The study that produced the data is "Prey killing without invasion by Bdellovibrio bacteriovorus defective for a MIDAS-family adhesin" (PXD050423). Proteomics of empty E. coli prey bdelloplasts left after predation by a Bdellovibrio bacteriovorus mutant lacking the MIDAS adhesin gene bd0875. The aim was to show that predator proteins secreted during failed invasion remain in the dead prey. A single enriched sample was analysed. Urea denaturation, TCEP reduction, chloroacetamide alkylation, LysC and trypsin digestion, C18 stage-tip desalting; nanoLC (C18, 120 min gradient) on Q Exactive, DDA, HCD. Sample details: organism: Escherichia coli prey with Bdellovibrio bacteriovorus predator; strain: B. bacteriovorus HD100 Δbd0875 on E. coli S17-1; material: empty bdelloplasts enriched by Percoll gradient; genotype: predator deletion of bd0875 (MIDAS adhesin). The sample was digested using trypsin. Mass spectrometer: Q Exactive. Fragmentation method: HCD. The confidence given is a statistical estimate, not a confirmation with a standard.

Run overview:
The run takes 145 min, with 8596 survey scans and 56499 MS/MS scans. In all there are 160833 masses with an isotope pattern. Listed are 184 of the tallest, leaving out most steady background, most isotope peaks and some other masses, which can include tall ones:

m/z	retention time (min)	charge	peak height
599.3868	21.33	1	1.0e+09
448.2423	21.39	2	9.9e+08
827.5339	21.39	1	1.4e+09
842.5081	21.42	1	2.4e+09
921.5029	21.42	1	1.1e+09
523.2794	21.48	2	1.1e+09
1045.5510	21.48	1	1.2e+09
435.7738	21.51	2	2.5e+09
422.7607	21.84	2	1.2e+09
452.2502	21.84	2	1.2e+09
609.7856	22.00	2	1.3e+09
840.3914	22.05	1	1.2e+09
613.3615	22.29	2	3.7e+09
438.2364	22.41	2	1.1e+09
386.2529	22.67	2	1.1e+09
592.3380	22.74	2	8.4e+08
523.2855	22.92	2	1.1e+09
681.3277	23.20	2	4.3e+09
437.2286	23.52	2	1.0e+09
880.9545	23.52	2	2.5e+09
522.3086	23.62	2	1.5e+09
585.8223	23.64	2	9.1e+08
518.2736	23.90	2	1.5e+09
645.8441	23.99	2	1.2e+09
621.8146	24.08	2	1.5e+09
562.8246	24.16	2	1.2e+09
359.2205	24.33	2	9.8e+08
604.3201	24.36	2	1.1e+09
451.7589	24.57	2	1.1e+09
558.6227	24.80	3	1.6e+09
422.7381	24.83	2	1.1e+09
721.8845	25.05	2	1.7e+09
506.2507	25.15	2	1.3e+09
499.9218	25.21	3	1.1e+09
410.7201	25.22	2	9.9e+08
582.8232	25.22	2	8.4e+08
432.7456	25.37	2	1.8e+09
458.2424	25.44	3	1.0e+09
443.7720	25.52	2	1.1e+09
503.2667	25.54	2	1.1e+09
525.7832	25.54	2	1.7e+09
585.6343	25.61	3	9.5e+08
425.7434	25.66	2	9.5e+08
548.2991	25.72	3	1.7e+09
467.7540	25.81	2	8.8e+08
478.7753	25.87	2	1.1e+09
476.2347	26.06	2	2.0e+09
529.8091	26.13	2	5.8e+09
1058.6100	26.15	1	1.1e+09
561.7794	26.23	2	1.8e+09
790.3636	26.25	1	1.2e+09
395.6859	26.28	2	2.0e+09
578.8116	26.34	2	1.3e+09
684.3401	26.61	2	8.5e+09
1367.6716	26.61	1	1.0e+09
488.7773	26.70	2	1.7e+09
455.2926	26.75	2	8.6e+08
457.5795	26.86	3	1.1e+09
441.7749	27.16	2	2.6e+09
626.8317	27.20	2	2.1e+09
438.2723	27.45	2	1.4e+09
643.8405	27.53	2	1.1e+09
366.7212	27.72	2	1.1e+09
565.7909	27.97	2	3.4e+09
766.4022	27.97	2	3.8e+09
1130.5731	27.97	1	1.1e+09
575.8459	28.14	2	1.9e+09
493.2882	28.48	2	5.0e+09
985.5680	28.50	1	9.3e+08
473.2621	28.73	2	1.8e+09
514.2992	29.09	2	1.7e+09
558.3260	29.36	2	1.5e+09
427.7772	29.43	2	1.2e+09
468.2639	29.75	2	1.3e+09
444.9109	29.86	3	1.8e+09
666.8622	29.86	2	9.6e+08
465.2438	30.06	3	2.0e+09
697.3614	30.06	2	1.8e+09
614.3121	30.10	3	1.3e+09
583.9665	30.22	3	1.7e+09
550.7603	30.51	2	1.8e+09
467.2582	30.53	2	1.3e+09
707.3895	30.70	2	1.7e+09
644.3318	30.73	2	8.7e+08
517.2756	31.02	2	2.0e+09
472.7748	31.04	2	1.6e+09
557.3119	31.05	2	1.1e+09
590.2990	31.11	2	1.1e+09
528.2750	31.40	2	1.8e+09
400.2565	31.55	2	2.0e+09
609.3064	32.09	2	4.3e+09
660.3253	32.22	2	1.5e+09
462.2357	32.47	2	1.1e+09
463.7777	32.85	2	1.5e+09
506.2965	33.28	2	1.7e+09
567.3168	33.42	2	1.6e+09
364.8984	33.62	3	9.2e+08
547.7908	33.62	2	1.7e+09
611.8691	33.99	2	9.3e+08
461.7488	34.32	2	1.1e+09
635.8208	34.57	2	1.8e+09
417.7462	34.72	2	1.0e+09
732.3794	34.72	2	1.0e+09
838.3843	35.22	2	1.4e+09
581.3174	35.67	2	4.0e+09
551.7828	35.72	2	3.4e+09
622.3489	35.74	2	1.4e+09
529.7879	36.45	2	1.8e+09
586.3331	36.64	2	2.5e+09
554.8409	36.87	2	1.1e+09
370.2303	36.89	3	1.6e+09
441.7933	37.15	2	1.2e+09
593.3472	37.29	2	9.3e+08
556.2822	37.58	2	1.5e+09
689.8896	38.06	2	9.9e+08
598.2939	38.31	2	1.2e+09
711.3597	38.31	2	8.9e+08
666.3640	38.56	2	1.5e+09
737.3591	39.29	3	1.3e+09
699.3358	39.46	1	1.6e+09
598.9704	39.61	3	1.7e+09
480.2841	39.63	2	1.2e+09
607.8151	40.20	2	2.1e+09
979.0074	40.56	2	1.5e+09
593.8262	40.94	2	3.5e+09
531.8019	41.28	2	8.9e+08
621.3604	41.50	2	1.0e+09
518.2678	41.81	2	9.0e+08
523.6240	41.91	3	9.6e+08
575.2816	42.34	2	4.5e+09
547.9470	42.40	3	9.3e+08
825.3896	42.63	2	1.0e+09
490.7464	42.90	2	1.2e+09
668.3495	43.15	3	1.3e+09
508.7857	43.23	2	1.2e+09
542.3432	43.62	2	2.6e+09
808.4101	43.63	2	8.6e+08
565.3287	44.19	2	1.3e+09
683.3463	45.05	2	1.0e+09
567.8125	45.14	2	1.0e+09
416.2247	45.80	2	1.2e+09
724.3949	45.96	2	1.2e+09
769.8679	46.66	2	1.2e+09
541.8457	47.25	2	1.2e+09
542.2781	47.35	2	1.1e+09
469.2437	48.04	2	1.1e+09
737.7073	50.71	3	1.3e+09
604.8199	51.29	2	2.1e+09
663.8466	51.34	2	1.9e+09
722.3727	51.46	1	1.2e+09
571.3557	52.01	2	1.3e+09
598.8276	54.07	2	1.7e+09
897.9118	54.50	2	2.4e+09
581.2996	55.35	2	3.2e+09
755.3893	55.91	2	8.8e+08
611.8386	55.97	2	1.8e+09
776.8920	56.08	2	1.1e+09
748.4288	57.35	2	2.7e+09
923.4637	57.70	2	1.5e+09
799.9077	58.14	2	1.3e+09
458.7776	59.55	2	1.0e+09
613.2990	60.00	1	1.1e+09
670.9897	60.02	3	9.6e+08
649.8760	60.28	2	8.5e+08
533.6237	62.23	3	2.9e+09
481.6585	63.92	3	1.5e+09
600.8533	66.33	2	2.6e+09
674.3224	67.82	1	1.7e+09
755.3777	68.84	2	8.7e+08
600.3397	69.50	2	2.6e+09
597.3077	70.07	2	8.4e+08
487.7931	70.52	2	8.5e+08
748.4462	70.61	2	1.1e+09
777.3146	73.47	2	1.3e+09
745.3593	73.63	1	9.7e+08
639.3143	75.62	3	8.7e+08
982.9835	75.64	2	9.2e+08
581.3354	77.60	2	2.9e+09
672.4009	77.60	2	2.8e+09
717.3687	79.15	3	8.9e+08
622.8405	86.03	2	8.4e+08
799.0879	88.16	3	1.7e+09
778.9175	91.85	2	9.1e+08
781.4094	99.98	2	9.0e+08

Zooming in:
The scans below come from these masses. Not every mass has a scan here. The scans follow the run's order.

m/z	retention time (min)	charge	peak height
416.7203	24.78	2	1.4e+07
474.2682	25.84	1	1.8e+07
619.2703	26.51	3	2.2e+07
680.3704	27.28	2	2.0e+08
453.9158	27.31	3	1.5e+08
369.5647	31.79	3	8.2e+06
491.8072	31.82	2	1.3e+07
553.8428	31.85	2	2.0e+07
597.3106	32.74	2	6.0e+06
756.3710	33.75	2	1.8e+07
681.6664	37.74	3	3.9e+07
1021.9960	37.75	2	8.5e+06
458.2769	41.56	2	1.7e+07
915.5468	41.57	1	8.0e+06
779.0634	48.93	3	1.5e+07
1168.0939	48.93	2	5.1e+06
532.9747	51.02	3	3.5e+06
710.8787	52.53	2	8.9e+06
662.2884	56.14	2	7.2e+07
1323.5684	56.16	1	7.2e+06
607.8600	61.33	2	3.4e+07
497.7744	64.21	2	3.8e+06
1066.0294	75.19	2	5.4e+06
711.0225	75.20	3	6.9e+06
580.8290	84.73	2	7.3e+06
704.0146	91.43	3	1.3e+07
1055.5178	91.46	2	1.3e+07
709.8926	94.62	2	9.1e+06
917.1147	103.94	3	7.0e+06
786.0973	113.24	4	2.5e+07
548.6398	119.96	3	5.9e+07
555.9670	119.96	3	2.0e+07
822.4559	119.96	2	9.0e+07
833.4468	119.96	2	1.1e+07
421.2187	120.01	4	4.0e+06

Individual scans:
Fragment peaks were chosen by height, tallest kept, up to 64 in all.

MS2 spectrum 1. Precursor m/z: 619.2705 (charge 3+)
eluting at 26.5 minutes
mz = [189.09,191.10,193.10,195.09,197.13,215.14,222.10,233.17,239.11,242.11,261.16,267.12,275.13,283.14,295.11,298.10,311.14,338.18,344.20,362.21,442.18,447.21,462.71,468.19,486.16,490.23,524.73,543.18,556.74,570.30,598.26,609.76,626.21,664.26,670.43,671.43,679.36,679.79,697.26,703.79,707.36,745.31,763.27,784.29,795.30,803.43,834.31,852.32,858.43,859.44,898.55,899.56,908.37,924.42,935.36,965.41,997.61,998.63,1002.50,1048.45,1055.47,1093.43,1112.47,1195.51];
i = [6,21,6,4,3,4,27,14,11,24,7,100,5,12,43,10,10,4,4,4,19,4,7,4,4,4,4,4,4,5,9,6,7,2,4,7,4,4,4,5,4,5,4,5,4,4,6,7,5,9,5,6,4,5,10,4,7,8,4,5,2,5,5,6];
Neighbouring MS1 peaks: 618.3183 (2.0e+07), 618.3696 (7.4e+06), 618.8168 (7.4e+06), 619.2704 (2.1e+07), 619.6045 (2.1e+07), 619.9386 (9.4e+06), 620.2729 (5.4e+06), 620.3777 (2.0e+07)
Match: MYFLTAHHC(cam)GMGTASTA, weak, 60%; or something else, weak, 40%
Assigned peaks: 267.12 is a2; 295.11 is b2; 191.10 is y2; 442.18 is b3; 609.76 is b10 2+; 745.31 is b13-H2O 2+; 703.79 is b12 2+; 447.21 is internal TAHH; 362.21 is internal FLT; 344.20 is internal FLT-H2O; 486.16 is internal HC(cam)GM

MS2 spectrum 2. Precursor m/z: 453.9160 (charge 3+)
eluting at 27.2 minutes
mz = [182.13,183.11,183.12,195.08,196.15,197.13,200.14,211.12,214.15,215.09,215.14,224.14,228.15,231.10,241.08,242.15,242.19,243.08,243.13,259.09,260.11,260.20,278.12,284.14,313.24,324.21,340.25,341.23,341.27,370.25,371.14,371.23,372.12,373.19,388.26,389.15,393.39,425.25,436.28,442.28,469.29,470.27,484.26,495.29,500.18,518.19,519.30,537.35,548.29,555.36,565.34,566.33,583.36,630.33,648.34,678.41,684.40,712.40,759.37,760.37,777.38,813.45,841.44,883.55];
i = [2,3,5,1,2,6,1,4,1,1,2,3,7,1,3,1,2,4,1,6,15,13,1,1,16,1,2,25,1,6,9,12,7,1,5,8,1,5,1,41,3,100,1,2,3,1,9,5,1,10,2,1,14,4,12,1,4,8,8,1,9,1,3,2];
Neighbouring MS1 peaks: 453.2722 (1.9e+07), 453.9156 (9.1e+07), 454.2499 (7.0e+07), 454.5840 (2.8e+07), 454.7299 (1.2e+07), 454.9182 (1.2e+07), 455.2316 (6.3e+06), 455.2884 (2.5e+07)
Match: RALEIEEMQLK, very strong, 99%
Assigned peaks: 470.27 is b4; 442.28 is a4; 341.23 is b3; 313.24 is a3; 260.11 is internal MQ; 583.36 is b5; 260.20 is y2; 371.23 is y3-NH3; 648.34 is y5; 555.36 is a5; 519.30 is y4; 371.14 is internal EMQ-H2O; 777.38 is y6; 389.15 is internal EMQ; 712.40 is b6; 759.37 is y6-H2O; 228.15 is b2; 370.25 is y3-H2O; 259.09 is internal EE; 388.26 is y3; 630.33 is y5-H2O; 684.40 is a6; 211.12 is b2-NH3; 241.08 is internal EE-H2O; 841.44 is b7; 242.19 is y2-H2O; 215.14 is internal LE-CO; 518.19 is internal EEMQ; 243.13 is internal LE; 324.21 is b3-NH3; 242.15 is internal QL; 214.15 is internal QL-CO; 813.45 is a7; 373.19 is internal MQL; 566.33 is b5-NH3; 231.10 is internal EE-CO

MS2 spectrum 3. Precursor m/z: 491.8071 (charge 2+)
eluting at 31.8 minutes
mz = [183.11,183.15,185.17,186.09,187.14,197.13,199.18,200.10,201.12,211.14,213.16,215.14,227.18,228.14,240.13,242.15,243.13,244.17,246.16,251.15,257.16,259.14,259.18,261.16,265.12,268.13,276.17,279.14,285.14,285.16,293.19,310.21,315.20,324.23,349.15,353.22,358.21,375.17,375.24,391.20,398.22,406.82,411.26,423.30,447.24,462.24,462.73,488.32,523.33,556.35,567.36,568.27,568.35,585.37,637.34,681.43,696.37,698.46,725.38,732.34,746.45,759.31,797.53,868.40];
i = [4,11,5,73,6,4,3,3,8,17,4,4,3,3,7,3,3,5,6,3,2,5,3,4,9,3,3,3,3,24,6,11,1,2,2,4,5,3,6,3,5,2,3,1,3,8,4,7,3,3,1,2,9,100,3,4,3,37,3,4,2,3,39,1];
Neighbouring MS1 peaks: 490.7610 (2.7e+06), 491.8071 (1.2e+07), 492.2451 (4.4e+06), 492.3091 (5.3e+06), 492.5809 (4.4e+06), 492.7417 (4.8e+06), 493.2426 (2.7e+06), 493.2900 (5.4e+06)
Match: GQVLPLVTR, very strong, 99%
Assigned peaks: 585.37 is y5; 186.09 is b2; 797.53 is y7; 698.46 is y6; 285.16 is b3; 211.14 is internal LP; 183.15 is internal LP-CO; 310.21 is internal VLP; 568.35 is y5-NH3; 201.12 is internal VT; 488.32 is y4; 293.19 is y5 2+; 375.24 is y3; 185.17 is internal VL-CO; 259.14 is y2-NH3; 358.21 is y3-NH3; 681.43 is y6-NH3; 213.16 is internal VL; 183.11 is internal VT-H2O; 276.17 is y2; 268.13 is b3-NH3; 411.26 is internal PLVT; 228.14 is internal QV; 324.23 is internal LPL; 257.16 is a3; 567.36 is y5-H2O; 423.30 is internal VLPL

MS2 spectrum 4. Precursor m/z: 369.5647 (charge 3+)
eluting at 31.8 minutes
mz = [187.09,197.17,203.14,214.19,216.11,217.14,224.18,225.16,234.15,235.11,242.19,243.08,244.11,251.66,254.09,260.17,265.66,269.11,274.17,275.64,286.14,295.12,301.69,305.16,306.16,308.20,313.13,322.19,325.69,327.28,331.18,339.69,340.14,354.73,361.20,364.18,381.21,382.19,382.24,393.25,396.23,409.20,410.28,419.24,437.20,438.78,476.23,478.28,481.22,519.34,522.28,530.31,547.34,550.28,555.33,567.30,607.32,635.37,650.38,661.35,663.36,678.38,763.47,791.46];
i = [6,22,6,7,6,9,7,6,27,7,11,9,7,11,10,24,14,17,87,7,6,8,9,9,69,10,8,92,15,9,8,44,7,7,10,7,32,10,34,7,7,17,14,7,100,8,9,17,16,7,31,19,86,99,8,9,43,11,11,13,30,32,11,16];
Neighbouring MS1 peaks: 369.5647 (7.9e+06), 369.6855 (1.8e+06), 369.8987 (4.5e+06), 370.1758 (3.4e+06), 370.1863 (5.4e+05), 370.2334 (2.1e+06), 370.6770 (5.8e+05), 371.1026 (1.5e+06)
Match: KIPAHMIIIA, very strong, 99%
Assigned peaks: 437.20 is internal PAHM; 550.28 is internal PAHMI; 274.17 is b5 2+; 547.34 is b5; 306.16 is internal PAH; 339.69 is b6 2+; 678.38 is b6; 663.36 is internal PAHMII; 530.31 is b5-NH3; 791.46 is b7; 265.66 is b5-NH3 2+; 410.28 is b4; 661.35 is b6-NH3; 650.38 is a6; 763.47 is a7; 242.19 is b2; 382.19 is internal HMI; 331.18 is b6-NH3 2+; 224.18 is b2-H2O; 393.25 is b4-NH3; 214.19 is a2; 519.34 is a5; 419.24 is internal IPAH; 340.14 is internal AHM; 396.23 is b7 2+; 225.16 is b2-NH3; 203.14 is y2

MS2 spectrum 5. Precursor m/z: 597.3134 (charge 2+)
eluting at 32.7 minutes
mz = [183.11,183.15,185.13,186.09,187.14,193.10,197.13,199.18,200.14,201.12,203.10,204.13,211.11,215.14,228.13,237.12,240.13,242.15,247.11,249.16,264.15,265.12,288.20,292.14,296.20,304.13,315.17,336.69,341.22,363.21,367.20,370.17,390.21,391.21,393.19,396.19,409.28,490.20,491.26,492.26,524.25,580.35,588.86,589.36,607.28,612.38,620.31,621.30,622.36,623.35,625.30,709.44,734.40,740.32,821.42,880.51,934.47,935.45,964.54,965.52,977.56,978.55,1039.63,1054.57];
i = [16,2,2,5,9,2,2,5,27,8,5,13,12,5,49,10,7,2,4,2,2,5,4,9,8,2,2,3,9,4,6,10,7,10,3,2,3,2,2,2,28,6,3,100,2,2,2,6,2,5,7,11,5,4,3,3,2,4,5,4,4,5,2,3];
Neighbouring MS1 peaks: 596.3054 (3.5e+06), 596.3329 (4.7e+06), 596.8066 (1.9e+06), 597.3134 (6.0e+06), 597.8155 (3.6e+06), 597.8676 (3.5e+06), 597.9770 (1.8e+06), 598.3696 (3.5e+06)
Match: INIIDTPGHVD, very strong, 99%
Assigned peaks: 228.13 is b2; 524.25 is y5; 200.14 is a2; 211.11 is b2-NH3; 370.17 is y3; 391.21 is internal PGHV; 341.22 is b3; 292.14 is internal PGH; 625.30 is y6; 740.32 is y7; 393.19 is internal TPGH; 607.28 is y6-H2O

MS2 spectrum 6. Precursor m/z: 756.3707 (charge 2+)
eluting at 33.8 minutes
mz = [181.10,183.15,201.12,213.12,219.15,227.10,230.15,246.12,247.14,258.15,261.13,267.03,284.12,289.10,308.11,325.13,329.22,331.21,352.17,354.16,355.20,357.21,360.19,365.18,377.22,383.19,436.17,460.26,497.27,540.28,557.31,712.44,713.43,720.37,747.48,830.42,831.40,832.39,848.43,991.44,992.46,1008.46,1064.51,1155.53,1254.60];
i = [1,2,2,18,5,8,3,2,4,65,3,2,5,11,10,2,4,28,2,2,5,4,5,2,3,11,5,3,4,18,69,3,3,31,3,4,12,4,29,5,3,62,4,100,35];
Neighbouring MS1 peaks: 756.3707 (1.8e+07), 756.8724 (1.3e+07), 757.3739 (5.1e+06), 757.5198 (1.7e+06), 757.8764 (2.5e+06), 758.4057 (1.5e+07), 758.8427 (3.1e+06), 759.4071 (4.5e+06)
Match: TGVVFC(cam)QYPEGVR, very strong, 99%
Assigned peaks: 1155.53 is y9; 557.31 is y5; 258.15 is b3; 1008.46 is y8; 1254.60 is y10; 720.37 is y6; 848.43 is y7; 331.21 is y3; 540.28 is y5-NH3; 831.40 is y7-NH3; 383.19 is internal PEGV; 289.10 is internal C(cam)Q; 308.11 is internal FC(cam); 227.10 is internal PE; 219.15 is internal VF-CO; 284.12 is internal PEG; 436.17 is internal FC(cam)Q; 991.44 is y8-NH3; 329.22 is a4; 830.42 is y7-H2O; 247.14 is internal VF; 357.21 is b4; 230.15 is a3; 460.26 is y4; 261.13 is internal YP

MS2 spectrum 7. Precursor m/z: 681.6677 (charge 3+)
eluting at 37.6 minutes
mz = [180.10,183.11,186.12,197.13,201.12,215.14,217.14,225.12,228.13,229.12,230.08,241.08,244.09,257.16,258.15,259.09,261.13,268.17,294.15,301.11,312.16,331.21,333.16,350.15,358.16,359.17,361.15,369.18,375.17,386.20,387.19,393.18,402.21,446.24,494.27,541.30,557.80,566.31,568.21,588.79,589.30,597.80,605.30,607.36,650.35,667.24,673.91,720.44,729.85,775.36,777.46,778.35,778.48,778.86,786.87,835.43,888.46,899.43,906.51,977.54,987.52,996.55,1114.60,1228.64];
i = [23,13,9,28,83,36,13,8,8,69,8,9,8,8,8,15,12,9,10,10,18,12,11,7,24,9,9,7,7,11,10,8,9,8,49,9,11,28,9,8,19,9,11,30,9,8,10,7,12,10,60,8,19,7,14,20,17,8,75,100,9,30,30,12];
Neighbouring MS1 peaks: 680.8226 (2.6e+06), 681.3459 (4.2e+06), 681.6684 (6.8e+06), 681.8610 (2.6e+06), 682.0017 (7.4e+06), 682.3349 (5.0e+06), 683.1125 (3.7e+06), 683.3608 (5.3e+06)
Match: VEEINDDNHAEGLIGYVR, very strong, 99%
Assigned peaks: 977.54 is y9; 201.12 is a2; 906.51 is y8; 229.12 is b2; 777.46 is y7; 494.27 is y4; 607.36 is y5; 1114.60 is y10; 358.16 is b3; 259.09 is internal EE; 786.87 is y14 2+; 729.85 is y13 2+; 1228.64 is y11; 557.80 is y10 2+; 775.36 is b14 2+; 241.08 is internal EE-H2O; 228.13 is internal IN; 230.08 is internal ND; 899.43 is y16-NH3 2+; 257.16 is y2-NH3; 720.44 is y6

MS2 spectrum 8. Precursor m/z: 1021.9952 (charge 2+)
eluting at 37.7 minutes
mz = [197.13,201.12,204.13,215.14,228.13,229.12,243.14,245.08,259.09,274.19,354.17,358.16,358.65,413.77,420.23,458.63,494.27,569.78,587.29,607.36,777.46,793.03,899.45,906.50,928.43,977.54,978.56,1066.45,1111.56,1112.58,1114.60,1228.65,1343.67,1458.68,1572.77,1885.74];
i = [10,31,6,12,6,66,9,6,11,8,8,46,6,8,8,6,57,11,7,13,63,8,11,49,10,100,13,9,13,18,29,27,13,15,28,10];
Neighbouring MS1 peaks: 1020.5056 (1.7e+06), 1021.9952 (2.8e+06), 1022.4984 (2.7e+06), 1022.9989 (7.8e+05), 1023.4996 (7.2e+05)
The same neutral mass as scan 7, at another charge and at about the same time. Shared peaks include scan 7's b3, y4, y5, y7, y8, y9, y10 and y11.
Match: VEEINDDNHAEGLIGYVR, very strong, 99%
Assigned peaks: 977.54 is y9; 229.12 is b2; 777.46 is y7; 494.27 is y4; 906.50 is y8; 358.16 is b3; 201.12 is a2; 1114.60 is y10; 1228.65 is y11; 1458.68 is y13; 607.36 is y5; 1343.67 is y12; 215.14 is internal EI-CO; 259.09 is internal EE; 1066.45 is b9; 243.14 is internal EI; 420.23 is y3-NH3; 274.19 is y2; 228.13 is internal IN

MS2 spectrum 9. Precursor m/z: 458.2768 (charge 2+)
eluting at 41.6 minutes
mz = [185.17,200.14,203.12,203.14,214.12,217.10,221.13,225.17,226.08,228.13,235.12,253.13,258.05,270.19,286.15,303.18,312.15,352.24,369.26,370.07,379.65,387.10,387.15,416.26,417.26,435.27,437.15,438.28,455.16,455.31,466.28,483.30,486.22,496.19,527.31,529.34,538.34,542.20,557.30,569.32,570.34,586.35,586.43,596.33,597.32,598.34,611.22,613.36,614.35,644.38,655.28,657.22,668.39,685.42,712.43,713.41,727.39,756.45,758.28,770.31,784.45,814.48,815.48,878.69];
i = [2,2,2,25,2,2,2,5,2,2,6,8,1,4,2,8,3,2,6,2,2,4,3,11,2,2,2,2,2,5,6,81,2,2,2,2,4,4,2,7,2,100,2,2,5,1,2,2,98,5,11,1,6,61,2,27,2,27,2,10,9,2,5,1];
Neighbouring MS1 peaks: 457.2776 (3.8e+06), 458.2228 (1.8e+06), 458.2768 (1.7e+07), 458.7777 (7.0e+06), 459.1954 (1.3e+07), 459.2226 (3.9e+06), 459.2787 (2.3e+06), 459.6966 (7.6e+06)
Match: RIVNMVAL, very strong, 99%
Assigned peaks: 586.35 is a5; 614.35 is b5; 483.30 is b4; 685.42 is a6; 713.41 is b6; 756.45 is a7; 203.14 is y2; 784.45 is b7; 466.28 is b4-NH3; 369.26 is b3; 455.31 is a4; 597.32 is b5-NH3; 270.19 is b2; 214.12 is internal VN; 596.33 is b5-H2O; 352.24 is b3-NH3

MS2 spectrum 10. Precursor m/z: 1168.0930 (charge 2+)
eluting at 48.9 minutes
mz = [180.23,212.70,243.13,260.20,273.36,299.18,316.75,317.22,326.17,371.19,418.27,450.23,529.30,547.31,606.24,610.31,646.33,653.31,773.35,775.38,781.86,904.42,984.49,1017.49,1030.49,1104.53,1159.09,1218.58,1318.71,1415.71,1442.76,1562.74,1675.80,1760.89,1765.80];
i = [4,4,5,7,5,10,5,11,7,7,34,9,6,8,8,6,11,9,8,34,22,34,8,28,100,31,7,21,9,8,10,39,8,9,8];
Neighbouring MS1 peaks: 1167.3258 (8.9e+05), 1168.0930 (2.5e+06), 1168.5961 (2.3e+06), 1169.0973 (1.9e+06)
Match: RAAPSYEELSNSQELLETGIK, very strong, 99%
Assigned peaks: 418.27 is y4; 775.38 is b7; 904.42 is b8; 1104.53 is b10; 1017.49 is b9; 781.86 is b14 2+; 1218.58 is b11; 317.22 is y3; 646.33 is b6; 299.18 is b3; 653.31 is b12 2+; 1675.80 is b15; 773.35 is b14-NH3 2+; 547.31 is y5; 606.24 is internal PSYEE; 1159.09 is precursor-H2O 2+; 371.19 is internal QEL; 260.20 is y2; 529.30 is y5-H2O; 243.13 is internal EL

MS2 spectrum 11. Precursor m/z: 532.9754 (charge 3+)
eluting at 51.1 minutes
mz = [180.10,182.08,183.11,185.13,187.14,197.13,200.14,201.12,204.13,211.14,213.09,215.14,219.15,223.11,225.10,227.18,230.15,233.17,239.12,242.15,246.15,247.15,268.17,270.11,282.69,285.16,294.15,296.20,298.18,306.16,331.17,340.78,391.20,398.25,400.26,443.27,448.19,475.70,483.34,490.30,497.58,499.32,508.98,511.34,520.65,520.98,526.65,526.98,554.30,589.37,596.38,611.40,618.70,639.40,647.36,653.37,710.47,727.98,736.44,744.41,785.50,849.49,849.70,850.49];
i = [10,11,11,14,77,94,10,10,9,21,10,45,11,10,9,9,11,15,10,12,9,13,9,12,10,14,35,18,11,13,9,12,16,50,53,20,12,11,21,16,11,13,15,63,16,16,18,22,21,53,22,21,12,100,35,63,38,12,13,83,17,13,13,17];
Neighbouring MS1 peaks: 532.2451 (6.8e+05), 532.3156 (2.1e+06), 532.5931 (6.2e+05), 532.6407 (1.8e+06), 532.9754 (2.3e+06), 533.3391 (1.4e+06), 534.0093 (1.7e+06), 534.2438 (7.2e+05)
Match: unassigned

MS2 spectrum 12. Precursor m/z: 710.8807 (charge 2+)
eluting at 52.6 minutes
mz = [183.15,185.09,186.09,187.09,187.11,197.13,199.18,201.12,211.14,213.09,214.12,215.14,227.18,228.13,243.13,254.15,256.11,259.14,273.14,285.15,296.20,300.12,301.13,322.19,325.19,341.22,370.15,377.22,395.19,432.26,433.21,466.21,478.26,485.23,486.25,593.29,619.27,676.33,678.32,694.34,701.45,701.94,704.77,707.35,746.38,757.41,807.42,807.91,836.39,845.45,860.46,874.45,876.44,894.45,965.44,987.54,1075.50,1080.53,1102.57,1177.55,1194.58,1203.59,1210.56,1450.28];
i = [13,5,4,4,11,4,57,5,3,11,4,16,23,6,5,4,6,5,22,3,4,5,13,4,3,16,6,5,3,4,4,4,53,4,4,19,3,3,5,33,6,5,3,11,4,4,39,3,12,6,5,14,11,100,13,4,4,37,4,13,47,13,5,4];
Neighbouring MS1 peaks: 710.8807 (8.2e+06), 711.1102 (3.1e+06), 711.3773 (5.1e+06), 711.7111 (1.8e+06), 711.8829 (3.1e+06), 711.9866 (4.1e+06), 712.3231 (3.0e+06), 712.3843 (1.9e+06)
Match: LINWSLTDTTTR, strong, 90%
Assigned peaks: 894.45 is y8; 199.18 is a2; 478.26 is y4; 1194.58 is y10; 807.42 is y7; 1080.53 is y9; 694.34 is y6; 227.18 is b2; 273.14 is internal NW-CO; 593.29 is y5; 341.22 is b3; 215.14 is internal LT; 1177.55 is y10-NH3; 301.13 is internal NW; 876.44 is y8-H2O; 228.13 is internal IN; 201.12 is internal SL; 259.14 is y2-NH3; 377.22 is y3; 197.13 is internal LT-H2O; 676.33 is y6-H2O

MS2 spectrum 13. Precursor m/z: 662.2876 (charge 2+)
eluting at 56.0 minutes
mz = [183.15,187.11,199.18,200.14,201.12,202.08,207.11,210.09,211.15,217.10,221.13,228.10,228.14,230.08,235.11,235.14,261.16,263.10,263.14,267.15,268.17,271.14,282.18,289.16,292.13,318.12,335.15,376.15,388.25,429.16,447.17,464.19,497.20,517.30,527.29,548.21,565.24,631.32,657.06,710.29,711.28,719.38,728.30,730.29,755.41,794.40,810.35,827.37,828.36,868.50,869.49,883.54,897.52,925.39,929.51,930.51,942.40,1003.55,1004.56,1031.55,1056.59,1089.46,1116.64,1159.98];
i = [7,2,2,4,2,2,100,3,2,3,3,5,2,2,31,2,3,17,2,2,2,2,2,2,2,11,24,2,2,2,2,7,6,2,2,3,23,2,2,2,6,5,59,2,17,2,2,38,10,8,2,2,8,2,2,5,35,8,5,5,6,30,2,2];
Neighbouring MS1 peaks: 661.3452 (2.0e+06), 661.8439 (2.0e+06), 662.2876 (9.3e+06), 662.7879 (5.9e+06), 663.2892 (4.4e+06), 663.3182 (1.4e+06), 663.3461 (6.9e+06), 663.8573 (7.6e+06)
Match: SFFDVYTEC(cam)R, very strong, 99%
Assigned peaks: 207.11 is a2; 728.30 is y5; 827.37 is y6; 942.40 is y7; 235.11 is b2; 1089.46 is y8; 335.15 is y2; 565.24 is y4; 263.10 is internal FD; 318.12 is y2-NH3; 464.19 is y3; 711.28 is y5-NH3; 497.20 is b4; 217.10 is b2-H2O; 548.21 is y4-NH3; 235.14 is internal VY-CO; 710.29 is y5-H2O; 447.17 is y3-NH3; 263.14 is internal VY; 810.35 is y6-NH3

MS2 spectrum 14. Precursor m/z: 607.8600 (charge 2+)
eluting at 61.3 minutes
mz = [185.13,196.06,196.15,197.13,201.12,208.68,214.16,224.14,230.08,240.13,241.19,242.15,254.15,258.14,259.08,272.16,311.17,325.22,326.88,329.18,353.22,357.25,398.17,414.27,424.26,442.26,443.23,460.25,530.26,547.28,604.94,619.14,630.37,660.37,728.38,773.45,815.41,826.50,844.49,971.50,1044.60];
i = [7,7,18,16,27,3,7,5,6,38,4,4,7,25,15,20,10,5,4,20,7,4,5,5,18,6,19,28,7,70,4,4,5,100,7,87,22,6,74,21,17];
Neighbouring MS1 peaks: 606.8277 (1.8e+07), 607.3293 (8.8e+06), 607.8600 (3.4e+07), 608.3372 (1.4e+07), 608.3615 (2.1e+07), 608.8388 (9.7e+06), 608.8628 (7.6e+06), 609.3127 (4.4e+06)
Match: GISLAILSPTSR, very strong, 99%
Assigned peaks: 660.37 is y6; 773.45 is y7; 844.49 is y8; 547.28 is y5; 240.13 is b3-H2O; 460.25 is y4; 201.12 is internal IS; 258.14 is b3; 272.16 is internal SLA; 443.23 is y4-NH3; 424.26 is b5-H2O; 1044.60 is y10; 353.22 is b4-H2O; 254.15 is internal SLA-H2O; 185.13 is internal LA; 530.26 is y5-NH3; 442.26 is b5; 414.27 is a5

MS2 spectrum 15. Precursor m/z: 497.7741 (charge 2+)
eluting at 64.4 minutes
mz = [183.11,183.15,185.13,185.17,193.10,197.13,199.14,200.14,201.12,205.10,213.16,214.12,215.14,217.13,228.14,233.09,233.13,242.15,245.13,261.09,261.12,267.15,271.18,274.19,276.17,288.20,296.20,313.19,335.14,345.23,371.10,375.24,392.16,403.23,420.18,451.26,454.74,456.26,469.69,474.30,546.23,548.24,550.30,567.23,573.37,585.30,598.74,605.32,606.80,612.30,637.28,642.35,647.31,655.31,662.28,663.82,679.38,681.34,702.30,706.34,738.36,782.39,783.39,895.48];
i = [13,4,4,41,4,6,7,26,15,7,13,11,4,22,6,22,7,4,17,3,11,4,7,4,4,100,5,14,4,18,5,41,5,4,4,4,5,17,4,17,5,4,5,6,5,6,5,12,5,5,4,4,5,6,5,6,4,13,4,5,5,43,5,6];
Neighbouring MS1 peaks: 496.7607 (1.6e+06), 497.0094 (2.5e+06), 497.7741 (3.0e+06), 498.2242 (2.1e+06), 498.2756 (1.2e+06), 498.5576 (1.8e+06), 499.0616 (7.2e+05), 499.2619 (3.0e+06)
Match: VLTMFDLR, very strong, 99%
Assigned peaks: 288.20 is y2; 782.39 is y6; 185.17 is a2; 213.16 is b2; 681.34 is y5; 271.18 is y2-NH3; 895.48 is y7; 296.20 is b3-H2O; 550.30 is y4; 403.23 is y3

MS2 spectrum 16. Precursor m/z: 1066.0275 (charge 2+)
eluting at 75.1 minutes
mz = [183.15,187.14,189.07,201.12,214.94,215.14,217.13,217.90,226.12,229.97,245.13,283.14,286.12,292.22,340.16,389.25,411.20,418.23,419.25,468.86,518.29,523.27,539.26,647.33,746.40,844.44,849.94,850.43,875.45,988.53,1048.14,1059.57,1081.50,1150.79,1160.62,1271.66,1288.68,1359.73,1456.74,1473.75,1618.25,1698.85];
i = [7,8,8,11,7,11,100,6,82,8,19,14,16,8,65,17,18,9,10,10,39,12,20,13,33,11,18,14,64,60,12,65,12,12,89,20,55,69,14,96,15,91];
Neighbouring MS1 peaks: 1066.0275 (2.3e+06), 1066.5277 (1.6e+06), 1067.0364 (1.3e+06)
Match: GMPFPQNAQTAIEVEETIR, very strong, 99%
Assigned peaks: 217.13 is internal PF-CO; 1473.75 is y13; 1698.85 is y15; 1160.62 is y10; 226.12 is internal PQ; 1359.73 is y12; 1059.57 is y9; 340.16 is internal PQN; 875.45 is y7; 988.53 is y8; 1288.68 is y11; 518.29 is y4; 746.40 is y6; 539.26 is internal PQNAQ; 1271.66 is y11-NH3; 245.13 is internal PF; 411.20 is internal PQNA; 849.94 is y15 2+; 389.25 is y3; 286.12 is b3; 1456.74 is y13-NH3; 647.33 is y5; 215.14 is internal TI; 187.14 is internal TI-CO; 189.07 is b2

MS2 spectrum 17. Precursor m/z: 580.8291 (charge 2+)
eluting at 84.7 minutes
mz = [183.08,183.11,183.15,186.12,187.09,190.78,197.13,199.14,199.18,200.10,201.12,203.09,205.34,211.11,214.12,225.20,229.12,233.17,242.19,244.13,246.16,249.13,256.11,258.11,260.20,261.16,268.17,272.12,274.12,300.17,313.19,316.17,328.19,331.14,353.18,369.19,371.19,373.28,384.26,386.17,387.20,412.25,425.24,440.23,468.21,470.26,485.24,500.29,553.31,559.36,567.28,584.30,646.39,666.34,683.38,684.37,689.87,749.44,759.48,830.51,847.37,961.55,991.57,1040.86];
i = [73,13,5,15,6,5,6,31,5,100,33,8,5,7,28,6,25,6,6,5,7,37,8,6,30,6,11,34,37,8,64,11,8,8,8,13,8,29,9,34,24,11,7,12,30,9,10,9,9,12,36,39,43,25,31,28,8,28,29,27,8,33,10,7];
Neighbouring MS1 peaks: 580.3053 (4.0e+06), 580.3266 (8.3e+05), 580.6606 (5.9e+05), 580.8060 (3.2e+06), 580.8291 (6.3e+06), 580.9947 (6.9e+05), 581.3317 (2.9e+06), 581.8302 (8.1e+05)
Match: AQMALSWLLK, very strong, 99%
Assigned peaks: 200.10 is b2; 183.08 is b2-NH3; 646.39 is y5; 961.55 is y8; 260.20 is y2; 373.28 is y3; 759.48 is y6; 830.51 is y7; 387.20 is internal LSW; 369.19 is internal LSW-H2O; 559.36 is y4; 316.17 is internal MAL; 500.29 is internal LSWL; 331.14 is b3; 242.19 is y2-H2O

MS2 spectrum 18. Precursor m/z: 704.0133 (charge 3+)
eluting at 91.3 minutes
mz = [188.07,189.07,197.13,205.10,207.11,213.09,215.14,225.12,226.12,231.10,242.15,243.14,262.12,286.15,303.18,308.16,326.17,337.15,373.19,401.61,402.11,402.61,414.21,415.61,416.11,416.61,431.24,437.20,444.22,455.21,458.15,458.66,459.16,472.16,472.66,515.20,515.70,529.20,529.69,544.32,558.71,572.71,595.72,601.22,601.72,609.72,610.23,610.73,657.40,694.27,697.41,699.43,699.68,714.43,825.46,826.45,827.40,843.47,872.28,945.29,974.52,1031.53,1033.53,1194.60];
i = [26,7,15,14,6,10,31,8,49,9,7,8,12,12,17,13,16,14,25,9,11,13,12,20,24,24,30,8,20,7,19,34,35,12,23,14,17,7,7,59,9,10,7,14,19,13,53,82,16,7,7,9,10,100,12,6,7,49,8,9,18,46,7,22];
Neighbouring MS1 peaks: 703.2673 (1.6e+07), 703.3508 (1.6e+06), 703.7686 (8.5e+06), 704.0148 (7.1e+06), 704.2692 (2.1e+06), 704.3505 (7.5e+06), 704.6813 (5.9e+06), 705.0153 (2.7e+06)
Match: EITEPQFAYGMEGLLQQR, very strong, 99%
Assigned peaks: 714.43 is y6; 544.32 is y4; 843.47 is y7; 1031.53 is y9; 215.14 is a2; 431.24 is y3; 373.19 is internal PQF; 1194.60 is y10; 444.22 is internal PQFA; 974.52 is y8; 303.18 is y2; 657.40 is y5; 326.17 is b3-H2O; 286.15 is y2-NH3; 825.46 is y7-H2O; 414.21 is y3-NH3; 225.12 is b2-H2O; 243.14 is b2; 827.40 is b7-H2O; 455.21 is b4-H2O; 826.45 is y7-NH3

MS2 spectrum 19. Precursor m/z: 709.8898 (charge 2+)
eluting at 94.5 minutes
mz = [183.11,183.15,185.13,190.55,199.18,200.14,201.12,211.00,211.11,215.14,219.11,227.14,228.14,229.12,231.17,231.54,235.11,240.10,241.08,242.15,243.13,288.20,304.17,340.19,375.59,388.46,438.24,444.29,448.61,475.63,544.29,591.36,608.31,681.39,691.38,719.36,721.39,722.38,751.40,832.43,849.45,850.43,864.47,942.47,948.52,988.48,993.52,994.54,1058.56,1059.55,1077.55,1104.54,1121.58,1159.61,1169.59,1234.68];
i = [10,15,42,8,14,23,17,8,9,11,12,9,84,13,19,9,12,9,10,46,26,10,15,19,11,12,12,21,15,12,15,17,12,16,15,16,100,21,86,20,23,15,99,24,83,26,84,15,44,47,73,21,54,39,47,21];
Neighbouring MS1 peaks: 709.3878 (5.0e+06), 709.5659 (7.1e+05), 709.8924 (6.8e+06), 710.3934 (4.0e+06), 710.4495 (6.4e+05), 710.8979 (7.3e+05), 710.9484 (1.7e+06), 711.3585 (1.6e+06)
Match: ALLQELC(cam)FGVLR, strong, 90%
Assigned peaks: 864.47 is y7; 751.40 is y6; 993.52 is y8; 1121.58 is y9; 185.13 is b2; 1104.54 is y9-NH3; 444.29 is y4; 591.36 is y5; 304.17 is internal FGV; 288.20 is y2

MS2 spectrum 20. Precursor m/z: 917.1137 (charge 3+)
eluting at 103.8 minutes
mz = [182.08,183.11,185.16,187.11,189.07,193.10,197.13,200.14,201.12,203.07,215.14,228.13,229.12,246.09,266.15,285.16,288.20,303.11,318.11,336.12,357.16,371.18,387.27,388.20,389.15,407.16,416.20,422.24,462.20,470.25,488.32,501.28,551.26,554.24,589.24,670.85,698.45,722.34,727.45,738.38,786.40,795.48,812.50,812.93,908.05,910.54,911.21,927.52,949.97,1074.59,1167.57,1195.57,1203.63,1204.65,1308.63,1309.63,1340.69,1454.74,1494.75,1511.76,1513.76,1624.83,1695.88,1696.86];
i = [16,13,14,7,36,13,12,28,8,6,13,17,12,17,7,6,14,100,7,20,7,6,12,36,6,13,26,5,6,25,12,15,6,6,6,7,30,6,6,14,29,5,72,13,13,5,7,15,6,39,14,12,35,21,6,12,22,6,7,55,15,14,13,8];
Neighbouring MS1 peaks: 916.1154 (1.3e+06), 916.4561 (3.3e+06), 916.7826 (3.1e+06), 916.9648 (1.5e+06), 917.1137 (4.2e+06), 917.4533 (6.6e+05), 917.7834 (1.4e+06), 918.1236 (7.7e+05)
Match: GMNLVGYDAMAIGNHEFDNPLTVLR via the M+2 peak, very strong, 99%
Assigned peaks: 303.11 is b3; 812.50 is y7; 1511.76 is y13; 1074.59 is y9; 189.07 is b2; 388.20 is a4; 1203.63 is y10; 698.45 is y6; 200.14 is internal NL-CO; 416.20 is b4; 1340.69 is y11; 336.12 is internal GYD; 228.13 is internal NL; 246.09 is internal MN; 927.52 is y8; 1624.83 is y14; 288.20 is y2; 407.16 is internal GYDA; 812.93 is y14 2+; 1695.88 is y15; 215.14 is internal LT; 183.11 is internal TV-H2O; 197.13 is internal LT-H2O; 387.27 is y3; 488.32 is y4; 201.12 is internal TV; 1494.75 is y13-NH3; 670.85 is y11 2+; 318.11 is internal DAM; 389.15 is internal DAMA; 1454.74 is y12; 285.16 is internal IGN; 795.48 is y7-NH3

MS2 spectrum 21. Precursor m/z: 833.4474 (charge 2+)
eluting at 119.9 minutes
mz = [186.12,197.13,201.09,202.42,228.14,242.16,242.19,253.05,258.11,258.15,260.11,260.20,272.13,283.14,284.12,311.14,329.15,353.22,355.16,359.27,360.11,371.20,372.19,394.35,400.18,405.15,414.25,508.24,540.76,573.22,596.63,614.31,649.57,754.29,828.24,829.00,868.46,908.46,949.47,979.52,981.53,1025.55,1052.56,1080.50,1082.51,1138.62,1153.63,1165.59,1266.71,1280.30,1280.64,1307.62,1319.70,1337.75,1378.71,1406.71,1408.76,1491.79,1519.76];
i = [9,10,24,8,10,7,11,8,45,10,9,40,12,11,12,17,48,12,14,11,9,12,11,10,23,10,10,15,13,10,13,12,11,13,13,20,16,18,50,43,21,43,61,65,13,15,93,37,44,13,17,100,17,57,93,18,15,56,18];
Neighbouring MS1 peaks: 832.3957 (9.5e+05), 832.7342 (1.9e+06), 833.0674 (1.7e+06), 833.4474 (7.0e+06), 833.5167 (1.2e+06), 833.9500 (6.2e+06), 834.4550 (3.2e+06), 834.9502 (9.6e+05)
Match: GAEAALTALEMINVLK plus a sodium ion in place of a proton (+21.982 Da), site not determined, strong, 90%
Assigned peaks: 1307.62 is b13; 1153.63 is y10; 1378.71 is a14; 1080.50 is b11; 1052.56 is y9; 1337.75 is y12; 1491.79 is a15; 949.47 is b10; 329.15 is b4; 258.11 is b3; 1266.71 is y11; 260.20 is y2; 201.09 is internal AE; 400.18 is b5; 981.53 is y8; 1406.71 is b14; 1519.76 is b15; 311.14 is b4-H2O; 868.46 is y7; 1408.76 is y13; 272.13 is internal AEA; 614.31 is b7; 372.19 is a5; 359.27 is y3; 242.19 is y2-H2O; 228.14 is internal IN

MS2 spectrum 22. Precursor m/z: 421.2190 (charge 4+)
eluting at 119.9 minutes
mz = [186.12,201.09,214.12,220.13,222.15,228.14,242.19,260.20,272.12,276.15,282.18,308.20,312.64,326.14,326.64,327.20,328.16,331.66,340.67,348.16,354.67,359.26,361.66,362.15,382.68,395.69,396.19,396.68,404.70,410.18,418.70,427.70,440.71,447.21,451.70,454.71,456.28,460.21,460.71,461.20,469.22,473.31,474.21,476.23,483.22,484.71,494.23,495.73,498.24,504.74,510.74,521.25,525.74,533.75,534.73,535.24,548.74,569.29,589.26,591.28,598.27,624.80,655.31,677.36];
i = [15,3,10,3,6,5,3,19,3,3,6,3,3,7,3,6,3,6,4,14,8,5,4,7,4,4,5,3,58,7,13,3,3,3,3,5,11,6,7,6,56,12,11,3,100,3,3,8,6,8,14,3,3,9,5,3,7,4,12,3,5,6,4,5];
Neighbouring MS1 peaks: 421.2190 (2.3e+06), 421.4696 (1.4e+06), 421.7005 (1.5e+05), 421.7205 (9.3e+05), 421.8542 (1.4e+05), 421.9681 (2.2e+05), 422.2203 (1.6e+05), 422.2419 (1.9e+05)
Match: GAEAALTALEMINVLK plus a calcium ion in place of two protons (+37.947 Da), site not determined, weak, 40%; or something else, weak, 60%
Assigned peaks: 260.20 is y2; 473.31 is y4; 456.28 is y4-NH3; 359.26 is y3; 677.36 is y12 2+; 242.19 is y2-H2O

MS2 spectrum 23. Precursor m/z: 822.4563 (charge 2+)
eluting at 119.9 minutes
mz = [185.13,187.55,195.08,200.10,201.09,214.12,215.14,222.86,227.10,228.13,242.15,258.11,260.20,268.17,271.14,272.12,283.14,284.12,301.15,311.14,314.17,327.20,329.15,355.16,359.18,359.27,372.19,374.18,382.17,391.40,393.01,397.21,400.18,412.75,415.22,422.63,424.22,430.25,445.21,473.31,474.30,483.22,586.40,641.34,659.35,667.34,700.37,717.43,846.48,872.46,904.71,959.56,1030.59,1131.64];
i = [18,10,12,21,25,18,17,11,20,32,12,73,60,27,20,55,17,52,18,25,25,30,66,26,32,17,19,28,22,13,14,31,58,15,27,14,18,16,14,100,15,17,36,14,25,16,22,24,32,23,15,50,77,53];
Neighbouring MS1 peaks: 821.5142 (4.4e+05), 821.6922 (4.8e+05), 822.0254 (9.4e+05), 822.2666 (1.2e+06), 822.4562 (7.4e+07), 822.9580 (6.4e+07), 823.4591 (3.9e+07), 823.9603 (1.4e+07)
Against scan 21, the neutral mass is about 21.98 Da lighter. Recurring here: scan 21's b3, b4, b5, y2 and y3. Moved by the same mass: that scan's y7 to 846.48, y8 to 959.56, y9 to 1030.59, y10 to 1131.64.
Match: GAEAALTALEMINVLK, very strong, 99%
Assigned peaks: 473.31 is y4; 1030.59 is y9; 258.11 is b3; 329.15 is b4; 260.20 is y2; 400.18 is b5; 272.12 is internal AEA; 1131.64 is y10; 959.56 is y8; 846.48 is y7; 228.13 is internal IN; 359.18 is internal MIN; 327.20 is internal INV; 374.18 is internal LEM; 415.22 is internal TALE; 314.17 is internal ALE; 201.09 is internal AE; 311.14 is b4-H2O; 717.43 is y6; 382.17 is b5-H2O; 372.19 is a5; 214.12 is internal NV; 185.13 is internal AL; 301.15 is a4; 215.14 is internal LT; 359.27 is y3; 667.34 is b8-H2O; 445.21 is internal ALEM

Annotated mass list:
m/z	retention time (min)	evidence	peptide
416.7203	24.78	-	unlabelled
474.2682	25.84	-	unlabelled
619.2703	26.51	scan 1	MYFLTAHHC(cam)GMGTASTA (uncertain)
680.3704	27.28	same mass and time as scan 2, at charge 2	RALEIEEMQLK
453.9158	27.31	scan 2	RALEIEEMQLK
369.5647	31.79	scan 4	KIPAHMIIIA
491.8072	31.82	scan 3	GQVLPLVTR
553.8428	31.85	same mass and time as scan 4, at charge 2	KIPAHMIIIA
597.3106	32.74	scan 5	INIIDTPGHVD
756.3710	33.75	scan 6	TGVVFC(cam)QYPEGVR
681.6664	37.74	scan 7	VEEINDDNHAEGLIGYVR
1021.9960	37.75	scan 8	VEEINDDNHAEGLIGYVR
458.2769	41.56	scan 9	RIVNMVAL
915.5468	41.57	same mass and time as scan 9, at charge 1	RIVNMVAL
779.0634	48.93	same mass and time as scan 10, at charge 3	RAAPSYEELSNSQELLETGIK
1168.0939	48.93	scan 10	RAAPSYEELSNSQELLETGIK
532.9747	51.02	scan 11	unlabelled
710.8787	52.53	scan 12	LINWSLTDTTTR
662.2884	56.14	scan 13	SFFDVYTEC(cam)R
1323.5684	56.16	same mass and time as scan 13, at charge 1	SFFDVYTEC(cam)R
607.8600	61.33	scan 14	GISLAILSPTSR
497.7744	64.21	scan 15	VLTMFDLR
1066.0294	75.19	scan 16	GMPFPQNAQTAIEVEETIR
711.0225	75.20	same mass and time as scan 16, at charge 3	GMPFPQNAQTAIEVEETIR
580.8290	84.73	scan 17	AQMALSWLLK
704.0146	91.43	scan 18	EITEPQFAYGMEGLLQQR
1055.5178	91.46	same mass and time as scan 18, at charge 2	EITEPQFAYGMEGLLQQR
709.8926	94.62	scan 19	ALLQELC(cam)FGVLR
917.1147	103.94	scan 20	GMNLVGYDAMAIGNHEFDNPLTVLR via the M+2 peak
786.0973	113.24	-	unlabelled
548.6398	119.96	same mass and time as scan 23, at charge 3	GAEAALTALEMINVLK
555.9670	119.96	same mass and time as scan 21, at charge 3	GAEAALTALEMINVLK plus a sodium ion in place of a proton (+21.982 Da), site not determined
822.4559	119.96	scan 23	GAEAALTALEMINVLK
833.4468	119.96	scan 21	GAEAALTALEMINVLK plus a sodium ion in place of a proton (+21.982 Da), site not determined
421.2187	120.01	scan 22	GAEAALTALEMINVLK + a calcium ion in place of two protons (+37.947 Da) (site open) (only a guess)